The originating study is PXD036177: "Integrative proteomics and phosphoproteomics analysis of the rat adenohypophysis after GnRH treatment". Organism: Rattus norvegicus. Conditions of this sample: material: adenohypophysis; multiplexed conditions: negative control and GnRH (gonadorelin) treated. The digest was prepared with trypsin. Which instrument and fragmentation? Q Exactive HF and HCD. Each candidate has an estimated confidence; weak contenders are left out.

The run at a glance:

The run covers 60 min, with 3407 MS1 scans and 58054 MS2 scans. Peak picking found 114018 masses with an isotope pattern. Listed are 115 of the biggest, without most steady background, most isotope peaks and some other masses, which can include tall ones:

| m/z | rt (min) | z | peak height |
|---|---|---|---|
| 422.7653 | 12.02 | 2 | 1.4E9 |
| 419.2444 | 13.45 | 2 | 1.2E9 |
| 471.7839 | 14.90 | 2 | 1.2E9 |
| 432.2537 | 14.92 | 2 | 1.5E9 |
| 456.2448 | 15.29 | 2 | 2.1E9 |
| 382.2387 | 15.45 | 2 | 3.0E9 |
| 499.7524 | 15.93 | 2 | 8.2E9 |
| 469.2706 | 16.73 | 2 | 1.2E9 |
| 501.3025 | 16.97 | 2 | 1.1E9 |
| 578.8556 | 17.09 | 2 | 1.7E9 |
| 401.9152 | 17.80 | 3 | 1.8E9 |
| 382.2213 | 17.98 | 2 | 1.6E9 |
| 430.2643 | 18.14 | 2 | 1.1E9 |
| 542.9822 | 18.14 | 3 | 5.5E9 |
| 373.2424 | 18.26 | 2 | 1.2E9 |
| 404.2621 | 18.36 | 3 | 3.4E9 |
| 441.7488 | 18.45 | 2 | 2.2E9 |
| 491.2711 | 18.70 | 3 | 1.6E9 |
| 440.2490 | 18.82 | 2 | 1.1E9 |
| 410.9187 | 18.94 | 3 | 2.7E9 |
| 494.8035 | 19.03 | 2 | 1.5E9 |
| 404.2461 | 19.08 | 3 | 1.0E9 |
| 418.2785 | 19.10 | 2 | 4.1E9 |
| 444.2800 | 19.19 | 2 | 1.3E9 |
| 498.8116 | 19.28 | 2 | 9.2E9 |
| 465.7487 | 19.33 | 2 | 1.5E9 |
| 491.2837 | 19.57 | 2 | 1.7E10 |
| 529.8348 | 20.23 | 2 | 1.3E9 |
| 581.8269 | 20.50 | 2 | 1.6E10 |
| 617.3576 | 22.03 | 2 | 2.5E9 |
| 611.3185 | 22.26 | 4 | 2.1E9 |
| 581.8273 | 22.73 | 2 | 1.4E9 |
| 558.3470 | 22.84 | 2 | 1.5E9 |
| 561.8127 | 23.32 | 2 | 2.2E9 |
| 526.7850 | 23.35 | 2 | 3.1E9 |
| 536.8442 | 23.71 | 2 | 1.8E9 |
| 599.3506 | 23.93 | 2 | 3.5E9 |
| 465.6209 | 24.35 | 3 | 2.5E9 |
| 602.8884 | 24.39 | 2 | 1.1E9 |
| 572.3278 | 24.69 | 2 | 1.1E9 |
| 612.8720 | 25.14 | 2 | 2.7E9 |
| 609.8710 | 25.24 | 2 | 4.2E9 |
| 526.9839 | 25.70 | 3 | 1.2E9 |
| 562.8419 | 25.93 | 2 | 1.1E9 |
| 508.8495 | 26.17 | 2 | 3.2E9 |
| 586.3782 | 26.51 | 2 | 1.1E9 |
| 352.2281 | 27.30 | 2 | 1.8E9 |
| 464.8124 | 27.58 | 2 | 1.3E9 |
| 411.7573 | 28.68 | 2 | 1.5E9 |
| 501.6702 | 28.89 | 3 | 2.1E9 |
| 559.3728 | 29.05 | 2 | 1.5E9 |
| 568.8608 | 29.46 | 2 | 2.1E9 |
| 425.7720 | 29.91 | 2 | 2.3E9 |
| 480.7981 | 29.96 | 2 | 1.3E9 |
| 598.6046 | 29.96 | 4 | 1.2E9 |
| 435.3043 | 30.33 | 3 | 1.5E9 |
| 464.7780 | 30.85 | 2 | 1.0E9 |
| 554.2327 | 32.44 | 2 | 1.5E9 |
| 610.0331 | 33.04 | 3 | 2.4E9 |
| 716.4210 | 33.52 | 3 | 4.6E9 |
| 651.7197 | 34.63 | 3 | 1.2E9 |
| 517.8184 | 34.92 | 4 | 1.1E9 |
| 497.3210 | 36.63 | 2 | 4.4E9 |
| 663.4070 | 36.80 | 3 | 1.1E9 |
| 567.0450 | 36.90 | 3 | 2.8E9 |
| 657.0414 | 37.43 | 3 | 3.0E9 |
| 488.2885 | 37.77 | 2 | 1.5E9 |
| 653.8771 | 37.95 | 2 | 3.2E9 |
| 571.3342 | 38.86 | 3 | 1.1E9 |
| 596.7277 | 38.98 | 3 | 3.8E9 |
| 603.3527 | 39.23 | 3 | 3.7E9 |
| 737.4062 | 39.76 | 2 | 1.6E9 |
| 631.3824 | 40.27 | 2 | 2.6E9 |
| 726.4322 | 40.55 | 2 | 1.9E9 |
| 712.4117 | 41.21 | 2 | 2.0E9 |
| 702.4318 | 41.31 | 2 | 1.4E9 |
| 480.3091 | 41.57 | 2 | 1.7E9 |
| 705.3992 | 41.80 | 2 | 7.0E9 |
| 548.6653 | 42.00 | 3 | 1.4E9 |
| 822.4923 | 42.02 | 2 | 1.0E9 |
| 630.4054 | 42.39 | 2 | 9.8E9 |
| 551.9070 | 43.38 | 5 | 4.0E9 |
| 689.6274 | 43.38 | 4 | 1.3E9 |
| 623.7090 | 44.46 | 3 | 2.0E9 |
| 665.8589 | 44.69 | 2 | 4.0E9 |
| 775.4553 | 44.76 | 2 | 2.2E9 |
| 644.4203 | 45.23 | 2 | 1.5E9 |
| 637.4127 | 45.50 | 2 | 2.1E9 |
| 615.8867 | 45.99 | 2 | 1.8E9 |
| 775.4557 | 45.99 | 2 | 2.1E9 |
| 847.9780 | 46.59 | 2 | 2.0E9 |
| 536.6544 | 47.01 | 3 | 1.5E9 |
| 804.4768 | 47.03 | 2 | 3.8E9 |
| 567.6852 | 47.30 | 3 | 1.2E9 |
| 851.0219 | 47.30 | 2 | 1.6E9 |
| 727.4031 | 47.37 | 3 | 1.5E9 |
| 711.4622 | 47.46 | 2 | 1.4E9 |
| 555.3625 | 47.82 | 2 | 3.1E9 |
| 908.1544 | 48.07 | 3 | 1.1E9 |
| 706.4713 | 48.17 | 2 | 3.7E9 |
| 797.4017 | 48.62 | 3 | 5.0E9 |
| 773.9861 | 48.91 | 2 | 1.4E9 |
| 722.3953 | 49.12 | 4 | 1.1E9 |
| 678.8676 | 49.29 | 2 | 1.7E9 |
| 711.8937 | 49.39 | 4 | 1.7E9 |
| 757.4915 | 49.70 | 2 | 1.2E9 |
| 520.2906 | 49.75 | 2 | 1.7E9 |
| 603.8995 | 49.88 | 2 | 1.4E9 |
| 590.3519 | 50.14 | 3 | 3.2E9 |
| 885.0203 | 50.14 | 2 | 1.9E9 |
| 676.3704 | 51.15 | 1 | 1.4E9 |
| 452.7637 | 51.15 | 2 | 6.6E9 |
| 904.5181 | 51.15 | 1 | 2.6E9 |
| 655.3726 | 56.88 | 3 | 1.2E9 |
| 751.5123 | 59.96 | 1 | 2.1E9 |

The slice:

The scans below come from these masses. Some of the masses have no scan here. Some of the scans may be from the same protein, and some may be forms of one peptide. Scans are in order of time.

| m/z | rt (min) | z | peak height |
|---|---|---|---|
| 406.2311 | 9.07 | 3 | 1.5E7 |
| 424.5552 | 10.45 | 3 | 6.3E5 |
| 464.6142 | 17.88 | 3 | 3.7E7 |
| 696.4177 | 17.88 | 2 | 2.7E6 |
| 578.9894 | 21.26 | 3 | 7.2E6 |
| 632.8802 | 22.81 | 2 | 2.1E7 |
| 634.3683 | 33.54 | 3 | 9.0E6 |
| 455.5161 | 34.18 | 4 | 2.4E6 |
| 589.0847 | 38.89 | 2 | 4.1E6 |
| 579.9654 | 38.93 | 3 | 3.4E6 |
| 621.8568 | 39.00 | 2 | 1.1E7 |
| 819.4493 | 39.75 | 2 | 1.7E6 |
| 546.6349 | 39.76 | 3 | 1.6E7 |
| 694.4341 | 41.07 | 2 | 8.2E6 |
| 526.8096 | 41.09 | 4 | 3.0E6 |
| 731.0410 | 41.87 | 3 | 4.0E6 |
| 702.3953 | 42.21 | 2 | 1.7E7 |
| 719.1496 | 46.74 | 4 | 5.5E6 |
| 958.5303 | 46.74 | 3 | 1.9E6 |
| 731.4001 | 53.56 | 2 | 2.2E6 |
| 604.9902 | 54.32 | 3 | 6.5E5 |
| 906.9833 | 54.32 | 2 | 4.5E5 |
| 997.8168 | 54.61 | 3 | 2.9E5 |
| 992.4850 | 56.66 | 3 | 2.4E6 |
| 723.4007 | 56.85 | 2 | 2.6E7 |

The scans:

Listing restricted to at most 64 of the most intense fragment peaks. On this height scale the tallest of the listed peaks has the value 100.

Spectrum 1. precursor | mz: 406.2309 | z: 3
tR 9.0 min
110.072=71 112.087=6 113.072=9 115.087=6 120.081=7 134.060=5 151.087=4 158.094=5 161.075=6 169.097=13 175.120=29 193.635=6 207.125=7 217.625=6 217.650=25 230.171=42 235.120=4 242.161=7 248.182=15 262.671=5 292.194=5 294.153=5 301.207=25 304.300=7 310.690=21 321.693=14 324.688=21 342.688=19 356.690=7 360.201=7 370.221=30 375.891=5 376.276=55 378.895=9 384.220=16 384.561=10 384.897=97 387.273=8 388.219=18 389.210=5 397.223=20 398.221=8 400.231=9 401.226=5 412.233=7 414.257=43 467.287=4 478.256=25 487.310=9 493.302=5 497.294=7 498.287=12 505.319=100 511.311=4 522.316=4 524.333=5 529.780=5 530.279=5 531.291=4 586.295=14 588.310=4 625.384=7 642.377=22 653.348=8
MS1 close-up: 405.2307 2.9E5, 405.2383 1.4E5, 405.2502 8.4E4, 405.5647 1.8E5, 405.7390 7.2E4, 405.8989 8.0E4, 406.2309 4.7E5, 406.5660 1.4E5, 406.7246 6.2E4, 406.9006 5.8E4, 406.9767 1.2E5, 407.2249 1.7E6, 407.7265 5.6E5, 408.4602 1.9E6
Leading candidate: no confident match

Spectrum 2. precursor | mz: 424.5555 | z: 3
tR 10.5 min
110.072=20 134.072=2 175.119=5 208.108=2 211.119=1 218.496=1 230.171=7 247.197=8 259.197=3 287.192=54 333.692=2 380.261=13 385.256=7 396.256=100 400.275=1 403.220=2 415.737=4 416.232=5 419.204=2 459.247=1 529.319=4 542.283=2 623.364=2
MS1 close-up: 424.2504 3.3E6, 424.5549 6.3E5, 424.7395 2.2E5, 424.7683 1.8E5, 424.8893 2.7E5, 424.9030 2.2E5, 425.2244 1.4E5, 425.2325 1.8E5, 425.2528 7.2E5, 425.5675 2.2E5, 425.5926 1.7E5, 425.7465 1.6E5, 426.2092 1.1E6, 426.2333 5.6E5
Leading candidate: (+229.16)-AVEHM(+15.99)FHR
Probability correct: 90%
Protein: WASH complex subunit 4 (Washc4, A0ABK0LHS6)
Labelled peaks: imm(H) (110.07), y1 (175.12), cleaved tag (230.17), b4^2 (333.69), b2 (400.28), p-CH4SO^3 (403.22), y3 (459.25), b3 (529.32), y4-CH4SO (542.28)

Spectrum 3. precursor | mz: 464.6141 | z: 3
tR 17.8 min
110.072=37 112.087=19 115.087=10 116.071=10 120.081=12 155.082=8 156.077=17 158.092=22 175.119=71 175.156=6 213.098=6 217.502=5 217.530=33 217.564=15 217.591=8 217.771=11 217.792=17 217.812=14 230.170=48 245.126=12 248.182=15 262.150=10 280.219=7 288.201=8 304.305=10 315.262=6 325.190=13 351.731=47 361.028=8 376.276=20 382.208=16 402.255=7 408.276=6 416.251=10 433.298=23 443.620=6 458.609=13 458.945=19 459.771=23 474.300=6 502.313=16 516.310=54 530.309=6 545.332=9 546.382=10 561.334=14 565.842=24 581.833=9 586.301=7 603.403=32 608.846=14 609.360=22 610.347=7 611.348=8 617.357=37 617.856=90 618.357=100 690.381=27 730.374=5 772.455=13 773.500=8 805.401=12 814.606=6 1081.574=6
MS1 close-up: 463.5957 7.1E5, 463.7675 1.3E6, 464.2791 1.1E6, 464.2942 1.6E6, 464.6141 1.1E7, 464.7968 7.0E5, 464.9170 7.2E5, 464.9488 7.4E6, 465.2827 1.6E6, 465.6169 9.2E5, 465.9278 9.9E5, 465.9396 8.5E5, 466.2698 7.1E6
Leading candidate: (+229.16)-K(+229.16)DESLVSR
Probability correct: 99%
Protein: Nucleoporin NUP35 (Nup35, Q68FY1)
Labelled peaks: imm(R-NH3) (112.09), y1-NH3 (158.09), y1 (175.12), cleaved tag (230.17), y2-NH3 (245.13), y2 (262.15), b2^2 (351.73), b3^2 (416.25), p-H2O^3 (458.61), p-NH3^3 (458.95), b4^2 (459.77), y4 (474.30), b5^2 (516.31), y5 (561.33), b6^2 (565.84), b7^2 (609.36), y6 (690.38), y7 (805.40)

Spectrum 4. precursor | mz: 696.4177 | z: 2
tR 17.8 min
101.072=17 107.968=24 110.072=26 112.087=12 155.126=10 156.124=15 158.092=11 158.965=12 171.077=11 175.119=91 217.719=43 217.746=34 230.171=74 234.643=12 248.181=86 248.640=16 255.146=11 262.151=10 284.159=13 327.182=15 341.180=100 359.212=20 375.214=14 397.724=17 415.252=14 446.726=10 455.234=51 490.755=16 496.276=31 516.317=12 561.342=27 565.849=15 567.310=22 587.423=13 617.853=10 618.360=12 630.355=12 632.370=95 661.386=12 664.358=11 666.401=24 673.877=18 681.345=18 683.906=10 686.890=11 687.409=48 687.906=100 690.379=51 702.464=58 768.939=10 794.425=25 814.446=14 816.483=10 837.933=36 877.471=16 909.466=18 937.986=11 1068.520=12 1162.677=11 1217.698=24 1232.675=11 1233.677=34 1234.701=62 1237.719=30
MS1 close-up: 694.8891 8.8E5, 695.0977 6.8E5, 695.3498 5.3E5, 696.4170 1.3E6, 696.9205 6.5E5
Same neutral mass as scan 3, in a different charge state and at about the same time. The peaks in common include that scan's b5^2, b6^2, y1, y2, y5 and y6.
Leading candidate: (+229.16)-K(+229.16)DESLVSR
Probability correct: 98%
Protein: Nucleoporin NUP35 (Nup35, Q68FY1)
Labelled peaks: imm(R-NH3) (112.09), y1-NH3 (158.09), y1 (175.12), cleaved tag (230.17), y2 (262.15), b5^2 (516.32), y5 (561.34), b6^2 (565.85), b1 (587.42), p-H2O^2 (687.41), p-NH3^2 (687.91), y6 (690.38), b2 (702.46), b7 (1217.70)

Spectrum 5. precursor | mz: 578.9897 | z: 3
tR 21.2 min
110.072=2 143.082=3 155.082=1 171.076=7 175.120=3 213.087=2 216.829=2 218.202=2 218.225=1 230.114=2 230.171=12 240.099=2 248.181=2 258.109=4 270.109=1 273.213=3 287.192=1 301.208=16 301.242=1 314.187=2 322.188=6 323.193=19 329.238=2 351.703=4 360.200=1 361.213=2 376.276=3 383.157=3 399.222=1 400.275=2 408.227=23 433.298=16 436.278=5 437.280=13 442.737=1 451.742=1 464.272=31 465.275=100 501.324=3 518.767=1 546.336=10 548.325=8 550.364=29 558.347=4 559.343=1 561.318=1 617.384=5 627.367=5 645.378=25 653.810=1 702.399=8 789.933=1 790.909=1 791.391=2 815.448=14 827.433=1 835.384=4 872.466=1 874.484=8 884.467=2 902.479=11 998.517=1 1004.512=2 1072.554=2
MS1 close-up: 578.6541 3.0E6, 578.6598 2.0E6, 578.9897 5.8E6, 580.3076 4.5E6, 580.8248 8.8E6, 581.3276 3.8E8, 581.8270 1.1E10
Leading candidate: no confident match

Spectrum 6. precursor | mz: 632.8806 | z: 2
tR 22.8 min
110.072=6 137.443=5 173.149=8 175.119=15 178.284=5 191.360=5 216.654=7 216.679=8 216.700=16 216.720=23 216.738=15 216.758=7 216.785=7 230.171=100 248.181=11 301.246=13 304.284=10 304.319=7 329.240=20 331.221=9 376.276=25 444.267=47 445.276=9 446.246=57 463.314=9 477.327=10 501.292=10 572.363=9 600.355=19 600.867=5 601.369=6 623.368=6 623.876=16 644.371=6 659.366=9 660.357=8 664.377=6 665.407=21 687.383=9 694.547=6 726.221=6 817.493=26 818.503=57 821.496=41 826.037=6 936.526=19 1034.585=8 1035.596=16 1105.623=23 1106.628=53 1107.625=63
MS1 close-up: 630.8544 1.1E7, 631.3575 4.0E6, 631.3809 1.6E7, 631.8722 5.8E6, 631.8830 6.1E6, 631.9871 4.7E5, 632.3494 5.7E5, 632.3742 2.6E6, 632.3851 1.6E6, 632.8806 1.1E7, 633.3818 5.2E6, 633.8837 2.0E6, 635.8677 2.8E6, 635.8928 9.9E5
Leading candidate: (+229.16)-VDGVSTTK(+229.16)
Probability correct: 99%
Protein: Eukaryotic translation initiation factor 4B (Eif4b, Q5RKG9)
Labelled peaks: cleaved tag (230.17), a1 (301.25), b1 (329.24), y1 (376.28), b2 (444.27), y2 (477.33), b3 (501.29), a4 (572.36), b4 (600.36), p-H2O^2 (623.88), y4 (665.41), b5 (687.38), y6 (821.50), y7 (936.53)

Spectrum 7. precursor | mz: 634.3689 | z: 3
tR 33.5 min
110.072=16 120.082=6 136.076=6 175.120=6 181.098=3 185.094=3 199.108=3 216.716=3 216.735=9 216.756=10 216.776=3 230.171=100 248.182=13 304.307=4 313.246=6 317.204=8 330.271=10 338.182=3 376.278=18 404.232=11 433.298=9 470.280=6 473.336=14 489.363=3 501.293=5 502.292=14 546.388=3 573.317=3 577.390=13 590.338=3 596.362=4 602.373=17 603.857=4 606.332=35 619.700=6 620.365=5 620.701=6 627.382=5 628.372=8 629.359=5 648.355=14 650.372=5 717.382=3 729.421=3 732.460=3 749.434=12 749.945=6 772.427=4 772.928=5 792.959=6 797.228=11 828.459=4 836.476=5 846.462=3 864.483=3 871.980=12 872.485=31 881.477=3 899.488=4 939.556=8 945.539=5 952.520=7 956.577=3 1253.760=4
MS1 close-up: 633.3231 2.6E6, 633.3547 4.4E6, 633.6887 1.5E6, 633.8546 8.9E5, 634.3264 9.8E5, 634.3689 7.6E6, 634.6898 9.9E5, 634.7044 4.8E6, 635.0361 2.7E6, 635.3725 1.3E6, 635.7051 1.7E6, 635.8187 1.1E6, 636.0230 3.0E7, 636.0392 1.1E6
Leading candidate: (+229.16)-SSPFPTVPTRPEK(+229.16)
Probability correct: 99%
Protein: GATA zinc finger domain-containing protein 1 (Gatad1, A6K283)
Labelled peaks: imm(F) (120.08), cleaved tag (230.17), b1 (317.20), y1 (376.28), b2 (404.23), y6-NH3^2 (470.28), b3 (501.29), y3 (602.37), a4 (620.37), y9^2 (627.38), p-H2O^3 (628.37), b4 (648.36), b10^2 (650.37), y11^2 (749.43), y12^2 (792.96), b6-H2O (828.46), b6 (846.46), y6-NH3 (939.56), b7 (945.54), y6 (956.58), y9 (1253.76)

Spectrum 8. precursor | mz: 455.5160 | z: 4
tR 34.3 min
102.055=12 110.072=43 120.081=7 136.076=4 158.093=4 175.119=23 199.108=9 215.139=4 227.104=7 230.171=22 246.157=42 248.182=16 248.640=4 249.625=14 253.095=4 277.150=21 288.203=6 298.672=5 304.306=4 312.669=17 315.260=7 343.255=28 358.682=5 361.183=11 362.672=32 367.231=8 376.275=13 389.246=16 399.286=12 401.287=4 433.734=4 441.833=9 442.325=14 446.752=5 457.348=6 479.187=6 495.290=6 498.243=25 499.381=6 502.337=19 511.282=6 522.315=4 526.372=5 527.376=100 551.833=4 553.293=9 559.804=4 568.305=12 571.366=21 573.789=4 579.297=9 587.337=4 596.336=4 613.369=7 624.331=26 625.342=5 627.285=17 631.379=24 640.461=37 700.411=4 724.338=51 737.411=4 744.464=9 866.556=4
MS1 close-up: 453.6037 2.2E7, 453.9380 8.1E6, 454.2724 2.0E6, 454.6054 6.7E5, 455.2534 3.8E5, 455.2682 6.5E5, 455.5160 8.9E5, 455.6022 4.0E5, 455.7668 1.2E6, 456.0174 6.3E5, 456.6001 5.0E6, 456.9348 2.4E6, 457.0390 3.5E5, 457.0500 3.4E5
Leading candidate: (+229.16)-LVELNEDVRPHIR
Probability correct: 99%
Protein: CTD small phosphatase-like protein 2 (Ctdspl2, Q5XIK8)
Labelled peaks: imm(E) (102.06), imm(H) (110.07), y1-NH3 (158.09), y1 (175.12), cleaved tag (230.17), y2 (288.20), a1 (315.26), b1 (343.26), y6^2 (389.25), b2 (442.33), y8^2 (511.28), y4 (522.32), y9^2 (568.31), b3 (571.37)

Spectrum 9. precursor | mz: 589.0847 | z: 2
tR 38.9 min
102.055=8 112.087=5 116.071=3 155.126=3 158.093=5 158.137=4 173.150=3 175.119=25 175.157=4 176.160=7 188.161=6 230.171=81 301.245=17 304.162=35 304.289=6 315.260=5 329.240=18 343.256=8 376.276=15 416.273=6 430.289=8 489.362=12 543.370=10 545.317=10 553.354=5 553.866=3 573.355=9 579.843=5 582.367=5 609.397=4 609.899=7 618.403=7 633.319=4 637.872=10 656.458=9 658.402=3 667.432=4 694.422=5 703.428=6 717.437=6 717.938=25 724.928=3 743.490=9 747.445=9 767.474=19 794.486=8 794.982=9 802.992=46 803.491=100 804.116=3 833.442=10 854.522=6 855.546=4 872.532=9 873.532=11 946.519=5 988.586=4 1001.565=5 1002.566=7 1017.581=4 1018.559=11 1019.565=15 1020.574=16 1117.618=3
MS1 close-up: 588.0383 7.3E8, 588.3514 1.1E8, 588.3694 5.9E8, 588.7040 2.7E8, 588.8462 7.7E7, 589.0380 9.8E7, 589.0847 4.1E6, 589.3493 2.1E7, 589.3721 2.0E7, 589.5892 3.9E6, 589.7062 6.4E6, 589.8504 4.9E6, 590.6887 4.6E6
Leading candidate: unknown

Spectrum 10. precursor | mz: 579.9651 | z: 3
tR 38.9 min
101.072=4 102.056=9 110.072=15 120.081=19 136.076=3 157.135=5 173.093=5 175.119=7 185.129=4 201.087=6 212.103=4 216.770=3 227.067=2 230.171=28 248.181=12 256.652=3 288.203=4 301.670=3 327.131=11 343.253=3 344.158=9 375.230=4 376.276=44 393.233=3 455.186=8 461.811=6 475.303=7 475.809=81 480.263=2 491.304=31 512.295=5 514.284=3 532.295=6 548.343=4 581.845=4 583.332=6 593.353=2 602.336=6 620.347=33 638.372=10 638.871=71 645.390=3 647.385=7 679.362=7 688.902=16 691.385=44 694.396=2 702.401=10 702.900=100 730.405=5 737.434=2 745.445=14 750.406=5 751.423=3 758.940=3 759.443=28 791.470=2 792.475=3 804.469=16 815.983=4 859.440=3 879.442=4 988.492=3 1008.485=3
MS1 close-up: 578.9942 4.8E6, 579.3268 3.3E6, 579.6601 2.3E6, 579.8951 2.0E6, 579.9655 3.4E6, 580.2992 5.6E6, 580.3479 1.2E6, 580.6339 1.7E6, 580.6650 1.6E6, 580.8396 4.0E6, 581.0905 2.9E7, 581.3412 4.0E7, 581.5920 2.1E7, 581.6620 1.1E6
Leading candidate: (+229.16)-NSTFAEEFAHSIR
Probability correct: 90%
Protein: WASH complex subunit 4 (Washc4, A0ABK0LHS6)
Labelled peaks: imm(E) (102.06), imm(H) (110.07), imm(F) (120.08), y1 (175.12), cleaved tag (230.17), y4^2 (256.65), y2 (288.20), y4 (512.30), b3-H2O (514.28), b3 (532.30), y5 (583.33), b4 (679.36), y6 (730.41), b5 (750.41), y7 (859.44), b6 (879.44), y8 (988.49), b7 (1008.49)

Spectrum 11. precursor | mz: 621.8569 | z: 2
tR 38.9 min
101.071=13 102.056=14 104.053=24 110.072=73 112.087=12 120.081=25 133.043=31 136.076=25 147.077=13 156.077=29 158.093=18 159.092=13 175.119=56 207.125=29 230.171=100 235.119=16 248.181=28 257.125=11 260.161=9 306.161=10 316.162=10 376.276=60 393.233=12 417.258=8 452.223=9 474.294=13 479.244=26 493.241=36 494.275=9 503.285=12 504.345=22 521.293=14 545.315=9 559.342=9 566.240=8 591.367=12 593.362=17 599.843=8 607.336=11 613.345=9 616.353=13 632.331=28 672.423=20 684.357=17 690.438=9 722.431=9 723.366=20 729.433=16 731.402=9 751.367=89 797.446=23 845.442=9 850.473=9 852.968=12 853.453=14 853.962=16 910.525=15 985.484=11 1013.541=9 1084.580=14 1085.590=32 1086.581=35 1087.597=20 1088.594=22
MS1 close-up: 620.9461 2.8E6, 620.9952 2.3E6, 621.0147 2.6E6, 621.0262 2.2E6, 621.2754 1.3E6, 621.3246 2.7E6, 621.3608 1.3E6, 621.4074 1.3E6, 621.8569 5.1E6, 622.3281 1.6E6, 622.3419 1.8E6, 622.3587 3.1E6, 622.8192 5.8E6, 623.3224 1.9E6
Leading candidate: (+229.16)-YQYLLTGR
Probability correct: 99%
Protein: Metalloproteinase inhibitor 3 (Timp3, P48032)
Labelled peaks: imm(Q) (101.07), imm(R-NH3) (112.09), imm(Y) (136.08), y1-NH3 (158.09), y1 (175.12), cleaved tag (230.17), y3-NH3 (316.16), b1 (393.23), b2-H2O (503.29), b2 (521.29), p-NH3^2 (613.35), b3 (684.36), y6 (722.43), b4 (797.45), y7 (850.47), b5 (910.53)

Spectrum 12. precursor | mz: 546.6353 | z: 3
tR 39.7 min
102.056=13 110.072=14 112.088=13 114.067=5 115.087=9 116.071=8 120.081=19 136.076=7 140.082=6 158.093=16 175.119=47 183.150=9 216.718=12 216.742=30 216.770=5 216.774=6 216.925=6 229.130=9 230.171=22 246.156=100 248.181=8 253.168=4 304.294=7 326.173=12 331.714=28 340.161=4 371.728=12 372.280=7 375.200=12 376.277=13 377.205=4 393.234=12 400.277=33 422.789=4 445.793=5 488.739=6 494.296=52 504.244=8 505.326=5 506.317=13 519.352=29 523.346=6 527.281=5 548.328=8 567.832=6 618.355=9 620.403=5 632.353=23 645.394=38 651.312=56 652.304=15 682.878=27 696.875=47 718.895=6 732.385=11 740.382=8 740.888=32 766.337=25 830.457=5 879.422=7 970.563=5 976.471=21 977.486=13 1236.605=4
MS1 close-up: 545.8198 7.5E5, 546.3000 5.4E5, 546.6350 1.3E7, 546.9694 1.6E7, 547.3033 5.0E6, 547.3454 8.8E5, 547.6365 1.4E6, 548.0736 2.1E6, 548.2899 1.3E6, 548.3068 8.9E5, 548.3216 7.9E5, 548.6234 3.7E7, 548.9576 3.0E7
Leading candidate: (+229.16)-YLRPLDFEEAR
Probability correct: 99%
Protein: KIF-binding protein (Kifbp, Q4G074)
Labelled peaks: imm(E) (102.06), imm(R-NH3) (112.09), imm(F) (120.08), imm(Y) (136.08), y1-NH3 (158.09), y1 (175.12), y2-NH3 (229.13), cleaved tag (230.17), y2 (246.16), internal PLD (326.17), b3^2 (331.71), b4-NH3^2 (371.73), y3 (375.20), b1 (393.23), y8^2 (488.74), b6^2 (494.30), y4 (504.24), b2 (506.32), b7^2 (567.83), b8^2 (632.35), b3-NH3 (645.39), y5 (651.31), b9^2 (696.88), b10^2 (732.39), y6 (766.34), y7 (879.42), b6-NH3 (970.56), y8 (976.47)

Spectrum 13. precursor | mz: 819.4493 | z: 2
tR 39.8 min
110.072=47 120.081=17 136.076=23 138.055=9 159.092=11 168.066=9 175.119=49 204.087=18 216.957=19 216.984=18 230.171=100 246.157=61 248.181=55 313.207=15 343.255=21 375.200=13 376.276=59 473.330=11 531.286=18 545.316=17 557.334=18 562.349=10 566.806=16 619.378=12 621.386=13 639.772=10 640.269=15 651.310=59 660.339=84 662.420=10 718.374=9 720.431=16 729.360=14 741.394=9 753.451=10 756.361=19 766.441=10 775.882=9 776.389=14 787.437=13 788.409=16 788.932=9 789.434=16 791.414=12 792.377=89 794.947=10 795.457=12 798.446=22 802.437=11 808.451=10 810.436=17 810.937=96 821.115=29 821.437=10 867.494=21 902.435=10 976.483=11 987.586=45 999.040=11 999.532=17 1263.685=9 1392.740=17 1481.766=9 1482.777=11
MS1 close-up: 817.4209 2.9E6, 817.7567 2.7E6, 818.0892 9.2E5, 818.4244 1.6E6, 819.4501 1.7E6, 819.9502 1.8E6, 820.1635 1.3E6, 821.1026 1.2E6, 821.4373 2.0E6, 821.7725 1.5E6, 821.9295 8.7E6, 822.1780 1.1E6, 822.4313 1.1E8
The same neutral mass as scan 12, at another charge and at about the same time. Recurring here: scan 12's y1, y2, y3, y5 and y8.
Leading candidate: (+229.16)-YLRPLDFEEAR
Probability correct: 98%
Protein: KIF-binding protein (Kifbp, Q4G074)
Labelled peaks: imm(F) (120.08), imm(Y) (136.08), y1 (175.12), cleaved tag (230.17), y2 (246.16), y3 (375.20), y5 (651.31), b3 (662.42), p-H2O^2 (810.44), p-NH3^2 (810.94), y8 (976.48), b6 (987.59), b8 (1263.69), b9 (1392.74)

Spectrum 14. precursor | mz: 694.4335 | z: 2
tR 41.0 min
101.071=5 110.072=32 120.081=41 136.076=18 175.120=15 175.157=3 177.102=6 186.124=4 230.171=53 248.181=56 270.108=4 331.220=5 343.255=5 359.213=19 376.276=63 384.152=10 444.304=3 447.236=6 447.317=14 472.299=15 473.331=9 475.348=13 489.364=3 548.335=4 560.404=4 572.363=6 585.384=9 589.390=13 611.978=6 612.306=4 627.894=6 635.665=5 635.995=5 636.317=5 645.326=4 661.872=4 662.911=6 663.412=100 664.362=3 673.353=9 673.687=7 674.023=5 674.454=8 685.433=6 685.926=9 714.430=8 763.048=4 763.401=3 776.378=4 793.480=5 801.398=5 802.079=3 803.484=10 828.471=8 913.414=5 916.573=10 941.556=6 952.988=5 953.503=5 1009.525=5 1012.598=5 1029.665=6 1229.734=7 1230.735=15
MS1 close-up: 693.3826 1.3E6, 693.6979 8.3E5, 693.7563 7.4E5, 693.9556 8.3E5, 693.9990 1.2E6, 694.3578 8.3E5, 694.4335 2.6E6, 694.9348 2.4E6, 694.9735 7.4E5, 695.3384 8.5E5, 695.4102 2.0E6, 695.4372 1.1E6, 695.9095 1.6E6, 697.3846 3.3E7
Leading candidate: (+229.16)-EIIENLAK(+229.16)
Probability correct: 65%
Other contenders: (+229.16)-ELLENLAK(+229.16) (35%)
I/L variants: identical fragment masses.
Protein: RNA uridylyltransferase (Tut4, A0A8I6GFX3)
Labelled peaks under the best match: cleaved tag (230.17), a1 (331.22), b1 (359.21), y1 (376.28), a2 (444.30), y2 (447.32), b2 (472.30), y3 (560.40), b3 (585.38), y4 (674.45), p-H2O^2 (685.43), p-NH3^2 (685.93), b4 (714.43), y5 (803.48), b5 (828.47), y6 (916.57), b6 (941.56), b7 (1012.60), y7 (1029.67)

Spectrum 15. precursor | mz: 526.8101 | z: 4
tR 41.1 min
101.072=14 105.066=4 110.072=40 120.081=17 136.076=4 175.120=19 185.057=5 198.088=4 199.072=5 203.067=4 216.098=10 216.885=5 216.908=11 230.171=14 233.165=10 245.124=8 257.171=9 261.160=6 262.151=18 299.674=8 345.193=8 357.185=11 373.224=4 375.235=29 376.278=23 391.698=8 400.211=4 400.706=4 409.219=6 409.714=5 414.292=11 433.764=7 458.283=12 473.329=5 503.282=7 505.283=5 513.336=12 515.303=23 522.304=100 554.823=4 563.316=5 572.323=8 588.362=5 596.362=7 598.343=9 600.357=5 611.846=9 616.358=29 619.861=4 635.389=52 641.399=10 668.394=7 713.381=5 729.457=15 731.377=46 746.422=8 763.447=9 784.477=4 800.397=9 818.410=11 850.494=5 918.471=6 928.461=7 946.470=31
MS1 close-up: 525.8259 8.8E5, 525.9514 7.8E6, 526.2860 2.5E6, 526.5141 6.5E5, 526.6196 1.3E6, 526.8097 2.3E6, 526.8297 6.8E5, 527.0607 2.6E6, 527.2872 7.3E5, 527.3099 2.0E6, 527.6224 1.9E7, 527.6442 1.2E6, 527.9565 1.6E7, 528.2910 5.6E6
Leading candidate: (+229.16)-LC(+57.02)LIHIENIQGAHK(+229.16)
Probability correct: 99%
Protein: RNA uridylyltransferase (Tut4, A0A8I6GFX3)
Labelled peaks: imm(Q) (101.07), imm(H) (110.07), cleaved tag (230.17), y2^2 (257.17), y1 (376.28), b5^2 (433.76), b2 (503.28), y2 (513.34), p-H2O^4 (522.30), b7^2 (554.82), y8^2 (563.32), a3 (588.36), b8^2 (611.85), b3 (616.36), y9^2 (619.86), y4 (641.40), b9^2 (668.39), b4 (729.46)

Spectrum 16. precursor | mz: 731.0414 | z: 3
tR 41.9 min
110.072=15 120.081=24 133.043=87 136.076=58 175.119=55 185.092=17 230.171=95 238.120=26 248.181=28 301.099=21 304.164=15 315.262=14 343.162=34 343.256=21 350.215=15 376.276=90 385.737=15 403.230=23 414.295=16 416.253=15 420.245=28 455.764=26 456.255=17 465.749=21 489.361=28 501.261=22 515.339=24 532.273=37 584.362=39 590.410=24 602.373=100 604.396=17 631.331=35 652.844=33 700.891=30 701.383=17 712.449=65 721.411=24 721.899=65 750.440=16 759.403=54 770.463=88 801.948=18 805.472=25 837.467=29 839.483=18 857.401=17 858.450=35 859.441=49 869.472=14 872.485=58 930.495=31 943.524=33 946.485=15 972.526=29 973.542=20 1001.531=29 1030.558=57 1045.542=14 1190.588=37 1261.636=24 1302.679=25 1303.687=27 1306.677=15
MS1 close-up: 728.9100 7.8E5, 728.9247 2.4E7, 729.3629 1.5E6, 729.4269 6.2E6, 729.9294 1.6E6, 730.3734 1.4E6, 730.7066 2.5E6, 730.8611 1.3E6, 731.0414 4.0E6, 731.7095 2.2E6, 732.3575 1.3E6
Leading candidate: (+229.16)-ALTSPAC(+57.02)AC(+57.02)SALQVEVER
Probability correct: 99%
Protein: Serine/threonine-protein kinase Nek9 (Nek9, A0A8I6AQL7)
Labelled peaks: imm(C(cam)) (133.04), y1 (175.12), cleaved tag (230.17), y2 (304.16), y3 (403.23), b2 (414.30), b3 (515.34), y4 (532.27), b4-H2O (584.36), b4 (602.37), y6 (759.40), b6 (770.46), y7 (872.49), b7 (930.50), y8 (943.52), a8 (973.54), b8 (1001.53), y9 (1030.56), y10 (1190.59), y11 (1261.64)

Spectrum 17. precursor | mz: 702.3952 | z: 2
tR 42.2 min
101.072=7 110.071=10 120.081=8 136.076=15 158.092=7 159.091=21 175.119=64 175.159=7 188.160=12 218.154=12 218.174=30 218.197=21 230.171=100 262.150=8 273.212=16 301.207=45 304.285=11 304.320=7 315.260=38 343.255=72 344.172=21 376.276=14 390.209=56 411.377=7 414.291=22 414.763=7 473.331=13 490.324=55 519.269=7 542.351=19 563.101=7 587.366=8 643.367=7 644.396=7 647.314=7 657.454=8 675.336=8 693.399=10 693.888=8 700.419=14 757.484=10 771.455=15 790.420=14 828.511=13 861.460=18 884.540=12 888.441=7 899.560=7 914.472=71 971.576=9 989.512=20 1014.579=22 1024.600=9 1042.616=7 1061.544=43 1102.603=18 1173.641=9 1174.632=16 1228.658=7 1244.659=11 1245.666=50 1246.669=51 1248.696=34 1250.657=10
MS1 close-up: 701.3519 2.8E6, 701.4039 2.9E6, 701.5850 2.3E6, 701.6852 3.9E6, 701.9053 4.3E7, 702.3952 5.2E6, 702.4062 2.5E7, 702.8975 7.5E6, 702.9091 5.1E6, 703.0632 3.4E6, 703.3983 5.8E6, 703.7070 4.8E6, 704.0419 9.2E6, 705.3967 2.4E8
Leading candidate: (+229.16)-IFPGLAADQSR
Probability correct: 99%
Protein: Beta-2-syntrophin (Sntb2, D3ZMX6)
Labelled peaks: imm(Q) (101.07), imm(F) (120.08), y1-NH3 (158.09), y1 (175.12), cleaved tag (230.17), y2 (262.15), a1 (315.26), b1 (343.26), y3 (390.21), b2 (490.32), b3 (587.37), b4 (644.40), y6 (647.31), p-H2O^2 (693.40), p-NH3^2 (693.89), b5 (757.48), b6 (828.51), b7 (899.56), y9 (914.47), b8 (1014.58), y10 (1061.54)

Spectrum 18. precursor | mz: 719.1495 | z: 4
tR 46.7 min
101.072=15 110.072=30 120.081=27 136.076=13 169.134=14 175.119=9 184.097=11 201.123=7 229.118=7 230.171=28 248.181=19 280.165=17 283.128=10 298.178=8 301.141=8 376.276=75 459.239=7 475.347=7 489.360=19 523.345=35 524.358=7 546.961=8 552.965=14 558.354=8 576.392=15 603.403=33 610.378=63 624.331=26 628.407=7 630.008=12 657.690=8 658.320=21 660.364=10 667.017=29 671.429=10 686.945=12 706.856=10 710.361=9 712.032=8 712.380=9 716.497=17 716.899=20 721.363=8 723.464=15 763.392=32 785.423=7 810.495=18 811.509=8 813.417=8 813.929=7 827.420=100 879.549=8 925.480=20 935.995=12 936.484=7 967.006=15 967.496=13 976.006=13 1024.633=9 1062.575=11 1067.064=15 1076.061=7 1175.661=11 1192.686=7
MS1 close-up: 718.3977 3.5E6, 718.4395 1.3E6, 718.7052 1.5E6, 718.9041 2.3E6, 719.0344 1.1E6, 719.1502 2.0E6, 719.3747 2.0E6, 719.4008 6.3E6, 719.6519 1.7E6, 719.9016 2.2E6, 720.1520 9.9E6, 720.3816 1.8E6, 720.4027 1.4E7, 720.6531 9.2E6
Leading candidate: (+229.16)-QEESTERPEPIQPVTLSLSFK(+229.16)
Probability correct: 99%
Protein: Selenocysteine-specific elongation factor (Eefsec, A0A8I6AN39)
Labelled peaks: imm(Q) (101.07), imm(F) (120.08), internal VT (201.12), cleaved tag (230.17), internal PVT-H2O (280.17), internal PVT (298.18), y1 (376.28), y2 (523.35), y3 (610.38), b9^2 (658.32), y4 (723.46), b11^2 (763.39), y5 (810.50), b12^2 (827.42), b14^2 (925.48), b15-H2O^2 (967.01), b15-NH3^2 (967.50), b15^2 (976.01), y7 (1024.63), b17-H2O^2 (1067.06), b17^2 (1076.06)

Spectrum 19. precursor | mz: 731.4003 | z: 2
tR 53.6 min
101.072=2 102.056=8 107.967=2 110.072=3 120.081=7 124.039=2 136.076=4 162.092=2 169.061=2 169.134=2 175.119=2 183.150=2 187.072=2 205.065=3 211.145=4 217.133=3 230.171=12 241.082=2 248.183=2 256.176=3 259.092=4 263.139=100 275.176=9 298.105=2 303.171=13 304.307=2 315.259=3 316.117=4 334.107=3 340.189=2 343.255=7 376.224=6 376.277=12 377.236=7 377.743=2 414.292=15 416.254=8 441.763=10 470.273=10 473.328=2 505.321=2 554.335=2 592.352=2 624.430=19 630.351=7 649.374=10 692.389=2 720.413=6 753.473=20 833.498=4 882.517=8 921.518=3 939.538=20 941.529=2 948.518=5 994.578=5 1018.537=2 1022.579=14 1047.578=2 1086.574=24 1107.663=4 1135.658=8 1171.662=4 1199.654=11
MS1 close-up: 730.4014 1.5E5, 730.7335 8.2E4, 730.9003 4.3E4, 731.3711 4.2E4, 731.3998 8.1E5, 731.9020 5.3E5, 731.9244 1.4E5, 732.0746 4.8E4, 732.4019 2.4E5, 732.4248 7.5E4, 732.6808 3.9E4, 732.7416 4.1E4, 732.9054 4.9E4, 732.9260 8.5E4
Leading candidate: (+229.16)-IAPLEEGM(+15.99)LPF
Probability correct: 99%
Protein: Electrogenic aspartate/glutamate antiporter SLC25A13, mitochondrial (Slc25a13, F1LZW6)
Labelled peaks: imm(E) (102.06), imm(F) (120.08), internal EG-H2O (169.06), internal PL-CO (183.15), internal EG (187.07), internal GM(+15.99) (205.07), internal PL (211.15), cleaved tag (230.17), internal EE-H2O (241.08), internal EE (259.09), y2 (263.14), internal EEG-H2O (298.11), a1 (315.26), internal EEG (316.12), internal EGM(+15.99) (334.11), internal PLE (340.19), b1 (343.26), y3 (376.22), b2 (414.29), b4 (624.43), b5 (753.47), b6 (882.52), b7-H2O (921.52), b7 (939.54), b8-CH4SO (1022.58), b8 (1086.57), b9-CH4SO (1135.66), a9 (1171.66), b9 (1199.65)

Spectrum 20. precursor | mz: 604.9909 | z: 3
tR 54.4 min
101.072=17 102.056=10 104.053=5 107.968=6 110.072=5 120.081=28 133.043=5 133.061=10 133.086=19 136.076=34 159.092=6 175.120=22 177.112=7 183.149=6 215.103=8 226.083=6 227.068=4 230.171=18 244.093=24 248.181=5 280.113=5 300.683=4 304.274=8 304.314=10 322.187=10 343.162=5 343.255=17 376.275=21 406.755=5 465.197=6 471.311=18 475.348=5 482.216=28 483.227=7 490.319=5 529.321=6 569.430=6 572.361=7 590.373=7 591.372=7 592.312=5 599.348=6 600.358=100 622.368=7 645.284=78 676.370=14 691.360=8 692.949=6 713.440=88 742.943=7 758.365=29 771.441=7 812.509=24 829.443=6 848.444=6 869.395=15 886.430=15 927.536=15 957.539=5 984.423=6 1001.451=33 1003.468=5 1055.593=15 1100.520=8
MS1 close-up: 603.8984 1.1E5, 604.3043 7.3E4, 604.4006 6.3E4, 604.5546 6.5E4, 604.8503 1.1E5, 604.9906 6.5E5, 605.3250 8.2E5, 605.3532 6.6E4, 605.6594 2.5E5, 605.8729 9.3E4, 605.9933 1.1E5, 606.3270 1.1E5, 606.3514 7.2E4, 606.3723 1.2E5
Leading candidate: (+229.16)-LQELVDQLYC(+57.02)FR
Probability correct: 99%
Protein: Tetratricopeptide repeat protein 5 (Ttc5, Q5BK48)
Labelled peaks: imm(Q) (101.07), imm(E) (102.06), imm(F) (120.08), imm(C(cam)) (133.04), imm(Y) (136.08), y1 (175.12), internal VD (215.10), cleaved tag (230.17), internal DQ (244.09), y2 (322.19), internal VDQ (343.16), b1 (343.26), y3-NH3 (465.20), b2 (471.31), y3 (482.22), a3 (572.36), b3 (600.36), y4 (645.28), b4 (713.44), y5 (758.37), b5 (812.51), y6-NH3 (869.40), y6 (886.43), b6 (927.54), y7-NH3 (984.42), y7 (1001.45), b7 (1055.59), y8 (1100.52)

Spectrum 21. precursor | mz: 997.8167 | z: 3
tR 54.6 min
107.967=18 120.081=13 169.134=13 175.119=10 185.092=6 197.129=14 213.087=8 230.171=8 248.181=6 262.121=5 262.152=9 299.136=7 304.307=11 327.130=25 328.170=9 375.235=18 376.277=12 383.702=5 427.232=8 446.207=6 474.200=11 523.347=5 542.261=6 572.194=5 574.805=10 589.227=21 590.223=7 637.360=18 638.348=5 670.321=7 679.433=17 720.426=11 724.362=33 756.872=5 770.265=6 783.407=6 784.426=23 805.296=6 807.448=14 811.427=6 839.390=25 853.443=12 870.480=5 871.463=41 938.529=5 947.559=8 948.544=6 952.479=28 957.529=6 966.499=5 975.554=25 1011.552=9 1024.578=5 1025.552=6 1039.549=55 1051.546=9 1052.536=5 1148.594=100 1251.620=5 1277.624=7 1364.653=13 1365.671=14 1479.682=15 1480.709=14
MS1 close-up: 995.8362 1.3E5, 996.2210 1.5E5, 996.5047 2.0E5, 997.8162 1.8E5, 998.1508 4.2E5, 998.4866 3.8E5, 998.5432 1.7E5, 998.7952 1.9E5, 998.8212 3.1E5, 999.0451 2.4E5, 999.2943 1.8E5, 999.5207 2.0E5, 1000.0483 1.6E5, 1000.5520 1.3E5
Leading candidate: (+229.16)-M(+15.99)LFFSPAPDNFDSEPVLDSFDLSR
Probability correct: 99%
Protein: Selenocysteine-specific elongation factor (Eefsec, A0A8I6AN39)
Labelled peaks: imm(F) (120.08), internal PV-CO (169.13), y1 (175.12), internal SP (185.09), internal PV (197.13), internal PD (213.09), cleaved tag (230.17), internal NF (262.12), y2 (262.15), internal PDN (327.13), y3 (375.24), internal PDNF (474.20), y10^2 (574.81), internal PDNFD (589.23), b3 (637.36), b4-CH4SO (720.43), y6 (724.36), b4 (784.43), y7 (839.39), b5-H2O (853.44), b5 (871.46), y8 (952.48), b7-CH4SO (975.55), a7 (1011.55), b7 (1039.55), y9 (1051.55), y10 (1148.59), b9 (1251.62), y11 (1277.62), y12 (1364.65), b10 (1365.67), y13 (1479.68)

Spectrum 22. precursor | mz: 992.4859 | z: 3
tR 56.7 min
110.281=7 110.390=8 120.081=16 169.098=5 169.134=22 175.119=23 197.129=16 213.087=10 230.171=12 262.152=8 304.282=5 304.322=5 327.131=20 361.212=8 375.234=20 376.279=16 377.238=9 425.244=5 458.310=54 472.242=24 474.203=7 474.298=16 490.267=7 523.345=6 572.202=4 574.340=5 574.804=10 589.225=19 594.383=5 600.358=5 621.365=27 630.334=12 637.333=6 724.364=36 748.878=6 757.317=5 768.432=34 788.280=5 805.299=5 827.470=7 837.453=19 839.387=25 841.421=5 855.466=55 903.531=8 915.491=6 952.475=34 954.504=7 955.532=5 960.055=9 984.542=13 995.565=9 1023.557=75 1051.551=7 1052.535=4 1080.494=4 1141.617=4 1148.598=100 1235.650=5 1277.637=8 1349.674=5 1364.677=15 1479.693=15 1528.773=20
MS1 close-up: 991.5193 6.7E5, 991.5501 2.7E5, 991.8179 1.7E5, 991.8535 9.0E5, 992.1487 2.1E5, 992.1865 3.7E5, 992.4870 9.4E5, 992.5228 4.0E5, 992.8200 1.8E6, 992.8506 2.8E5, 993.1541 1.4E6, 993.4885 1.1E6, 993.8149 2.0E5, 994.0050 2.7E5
Relative to scan 21, the neutral mass is about 15.99 Da lighter. Shared peaks include scan 21's y7, y8, y9, y10, y10^2, y11, y12 and y13. Moved by the same mass: that scan's b3 to 621.37, b4 to 768.43, b5 to 855.47, b7 to 1023.56, b9 to 1235.65.
Leading candidate: (+229.16)-MLFFSPAPDNFDSEPVLDSFDLSR
Probability correct: 99%
Protein: Selenocysteine-specific elongation factor (Eefsec, A0A8I6AN39)
Labelled peaks: imm(F) (120.08), internal PA (169.10), internal PV-CO (169.13), y1 (175.12), internal PV (197.13), internal PD (213.09), cleaved tag (230.17), y2 (262.15), internal PDN (327.13), b1 (361.21), y3 (375.23), internal PVLD (425.24), internal PDNF (474.20), b2 (474.30), y4 (490.27), y10^2 (574.80), internal PDNFD (589.23), b3 (621.37), y5 (637.33), y6 (724.36), b4 (768.43), a5 (827.47), b5-H2O (837.45), y7 (839.39), b5 (855.47), y8 (952.48), a7 (995.57), b7 (1023.56), y9 (1051.55), y10 (1148.60), b9 (1235.65), y11 (1277.64), b10 (1349.67), y12 (1364.68), y13 (1479.69)

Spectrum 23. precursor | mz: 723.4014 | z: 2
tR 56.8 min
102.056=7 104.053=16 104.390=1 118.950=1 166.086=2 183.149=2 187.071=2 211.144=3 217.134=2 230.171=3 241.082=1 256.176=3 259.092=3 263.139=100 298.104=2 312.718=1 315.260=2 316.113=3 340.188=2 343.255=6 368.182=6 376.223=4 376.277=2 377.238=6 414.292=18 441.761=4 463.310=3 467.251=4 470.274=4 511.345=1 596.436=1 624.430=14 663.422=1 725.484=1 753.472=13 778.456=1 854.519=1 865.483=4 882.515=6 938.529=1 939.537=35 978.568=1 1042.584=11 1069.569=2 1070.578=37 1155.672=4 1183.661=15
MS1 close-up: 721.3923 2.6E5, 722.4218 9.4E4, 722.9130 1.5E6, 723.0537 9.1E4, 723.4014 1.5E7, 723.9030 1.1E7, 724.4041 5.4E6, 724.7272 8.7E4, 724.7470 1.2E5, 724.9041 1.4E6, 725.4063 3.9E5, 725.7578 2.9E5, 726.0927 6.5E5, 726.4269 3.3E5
Relative to scan 19, this peptide measures about 16.00 Da lighter. Shared peaks include that scan's b1, b2, b4, b5, b6, b7, y2 and y3. Shifted by that mass: that scan's b8 to 1070.58, b9 to 1183.66.
Leading candidate: (+229.16)-IAPLEEGMLPF
Probability correct: 99%
Protein: Electrogenic aspartate/glutamate antiporter SLC25A13, mitochondrial (Slc25a13, F1LZW6)
Labelled peaks: imm(E) (102.06), imm(M) (104.05), y1 (166.09), internal PL-CO (183.15), internal EG (187.07), internal PL (211.14), cleaved tag (230.17), internal EE-H2O (241.08), internal EE (259.09), y2 (263.14), internal EEG-H2O (298.10), a1 (315.26), internal EEG (316.11), internal PLE (340.19), b1 (343.26), y3 (376.22), b2 (414.29), b3 (511.35), a4 (596.44), b4 (624.43), b5 (753.47), a6 (854.52), b6 (882.52), b7 (939.54), a8 (1042.58), b8 (1070.58), a9 (1155.67), b9 (1183.66)

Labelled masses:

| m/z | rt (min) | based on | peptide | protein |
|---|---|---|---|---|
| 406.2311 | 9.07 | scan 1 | unknown | - |
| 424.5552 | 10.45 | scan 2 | (+229.16)-AVEHM(+15.99)FHR | Washc4 |
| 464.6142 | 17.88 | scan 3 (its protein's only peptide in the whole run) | (+229.16)-K(+229.16)DESLVSR | Nup35 (rests on one peptide) |
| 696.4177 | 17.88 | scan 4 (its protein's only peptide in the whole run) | (+229.16)-K(+229.16)DESLVSR | Nup35 (rests on one peptide) |
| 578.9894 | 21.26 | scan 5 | unknown | - |
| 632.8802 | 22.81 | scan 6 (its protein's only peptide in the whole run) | (+229.16)-VDGVSTTK(+229.16) | Eif4b (rests on one peptide) |
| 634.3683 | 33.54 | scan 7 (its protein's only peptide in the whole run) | (+229.16)-SSPFPTVPTRPEK(+229.16) | Gatad1 (rests on one peptide) |
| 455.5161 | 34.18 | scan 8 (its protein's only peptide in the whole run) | (+229.16)-LVELNEDVRPHIR | Ctdspl2 (rests on one peptide) |
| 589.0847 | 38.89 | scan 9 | unknown | - |
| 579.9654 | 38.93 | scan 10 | (+229.16)-NSTFAEEFAHSIR | Washc4 |
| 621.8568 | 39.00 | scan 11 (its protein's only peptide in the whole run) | (+229.16)-YQYLLTGR | Timp3 (rests on one peptide) |
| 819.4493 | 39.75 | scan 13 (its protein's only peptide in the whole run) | (+229.16)-YLRPLDFEEAR | Kifbp (rests on one peptide) |
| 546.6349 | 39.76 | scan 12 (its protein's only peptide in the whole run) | (+229.16)-YLRPLDFEEAR | Kifbp (rests on one peptide) |
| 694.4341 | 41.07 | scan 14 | (+229.16)-EIIENLAK(+229.16) (I or L uncertain) | Tut4 |
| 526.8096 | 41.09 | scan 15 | (+229.16)-LC(+57.02)LIHIENIQGAHK(+229.16) | Tut4 |
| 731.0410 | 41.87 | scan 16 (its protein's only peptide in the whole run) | (+229.16)-ALTSPAC(+57.02)AC(+57.02)SALQVEVER | Nek9 (rests on one peptide) |
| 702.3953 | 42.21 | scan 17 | (+229.16)-IFPGLAADQSR | Sntb2 |
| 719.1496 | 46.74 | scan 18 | (+229.16)-QEESTERPEPIQPVTLSLSFK(+229.16) | Eefsec |
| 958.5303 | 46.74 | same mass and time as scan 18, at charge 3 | (+229.16)-QEESTERPEPIQPVTLSLSFK(+229.16) | Eefsec |
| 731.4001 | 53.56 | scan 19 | (+229.16)-IAPLEEGM(+15.99)LPF | Slc25a13 |
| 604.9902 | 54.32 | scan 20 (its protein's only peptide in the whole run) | (+229.16)-LQELVDQLYC(+57.02)FR | Ttc5 (rests on one peptide) |
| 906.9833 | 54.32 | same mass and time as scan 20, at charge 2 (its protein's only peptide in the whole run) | (+229.16)-LQELVDQLYC(+57.02)FR | Ttc5 (rests on one peptide) |
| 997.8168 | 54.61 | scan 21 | (+229.16)-M(+15.99)LFFSPAPDNFDSEPVLDSFDLSR | Eefsec |
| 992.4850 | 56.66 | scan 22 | (+229.16)-MLFFSPAPDNFDSEPVLDSFDLSR | Eefsec |
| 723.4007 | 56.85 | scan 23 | (+229.16)-IAPLEEGMLPF | Slc25a13 |

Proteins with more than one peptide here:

- Scans 2 and 10: 2 peptides of WASH complex subunit 4 (Washc4, A0ABK0LHS6). These scans cover residues 281-293 and 485-492 of its 1188 residues.
- Scans 14 and 15: 2 peptides of RNA uridylyltransferase (Tut4, A0A8I6GFX3). These scans cover residues 330-343 and 1048-1055 of its 1652 residues.
- Scans 18, 21 and 22: 2 peptides of Selenocysteine-specific elongation factor (Eefsec, A0A8I6AN39). These scans cover residues 334-357 and 549-569 of its 586 residues.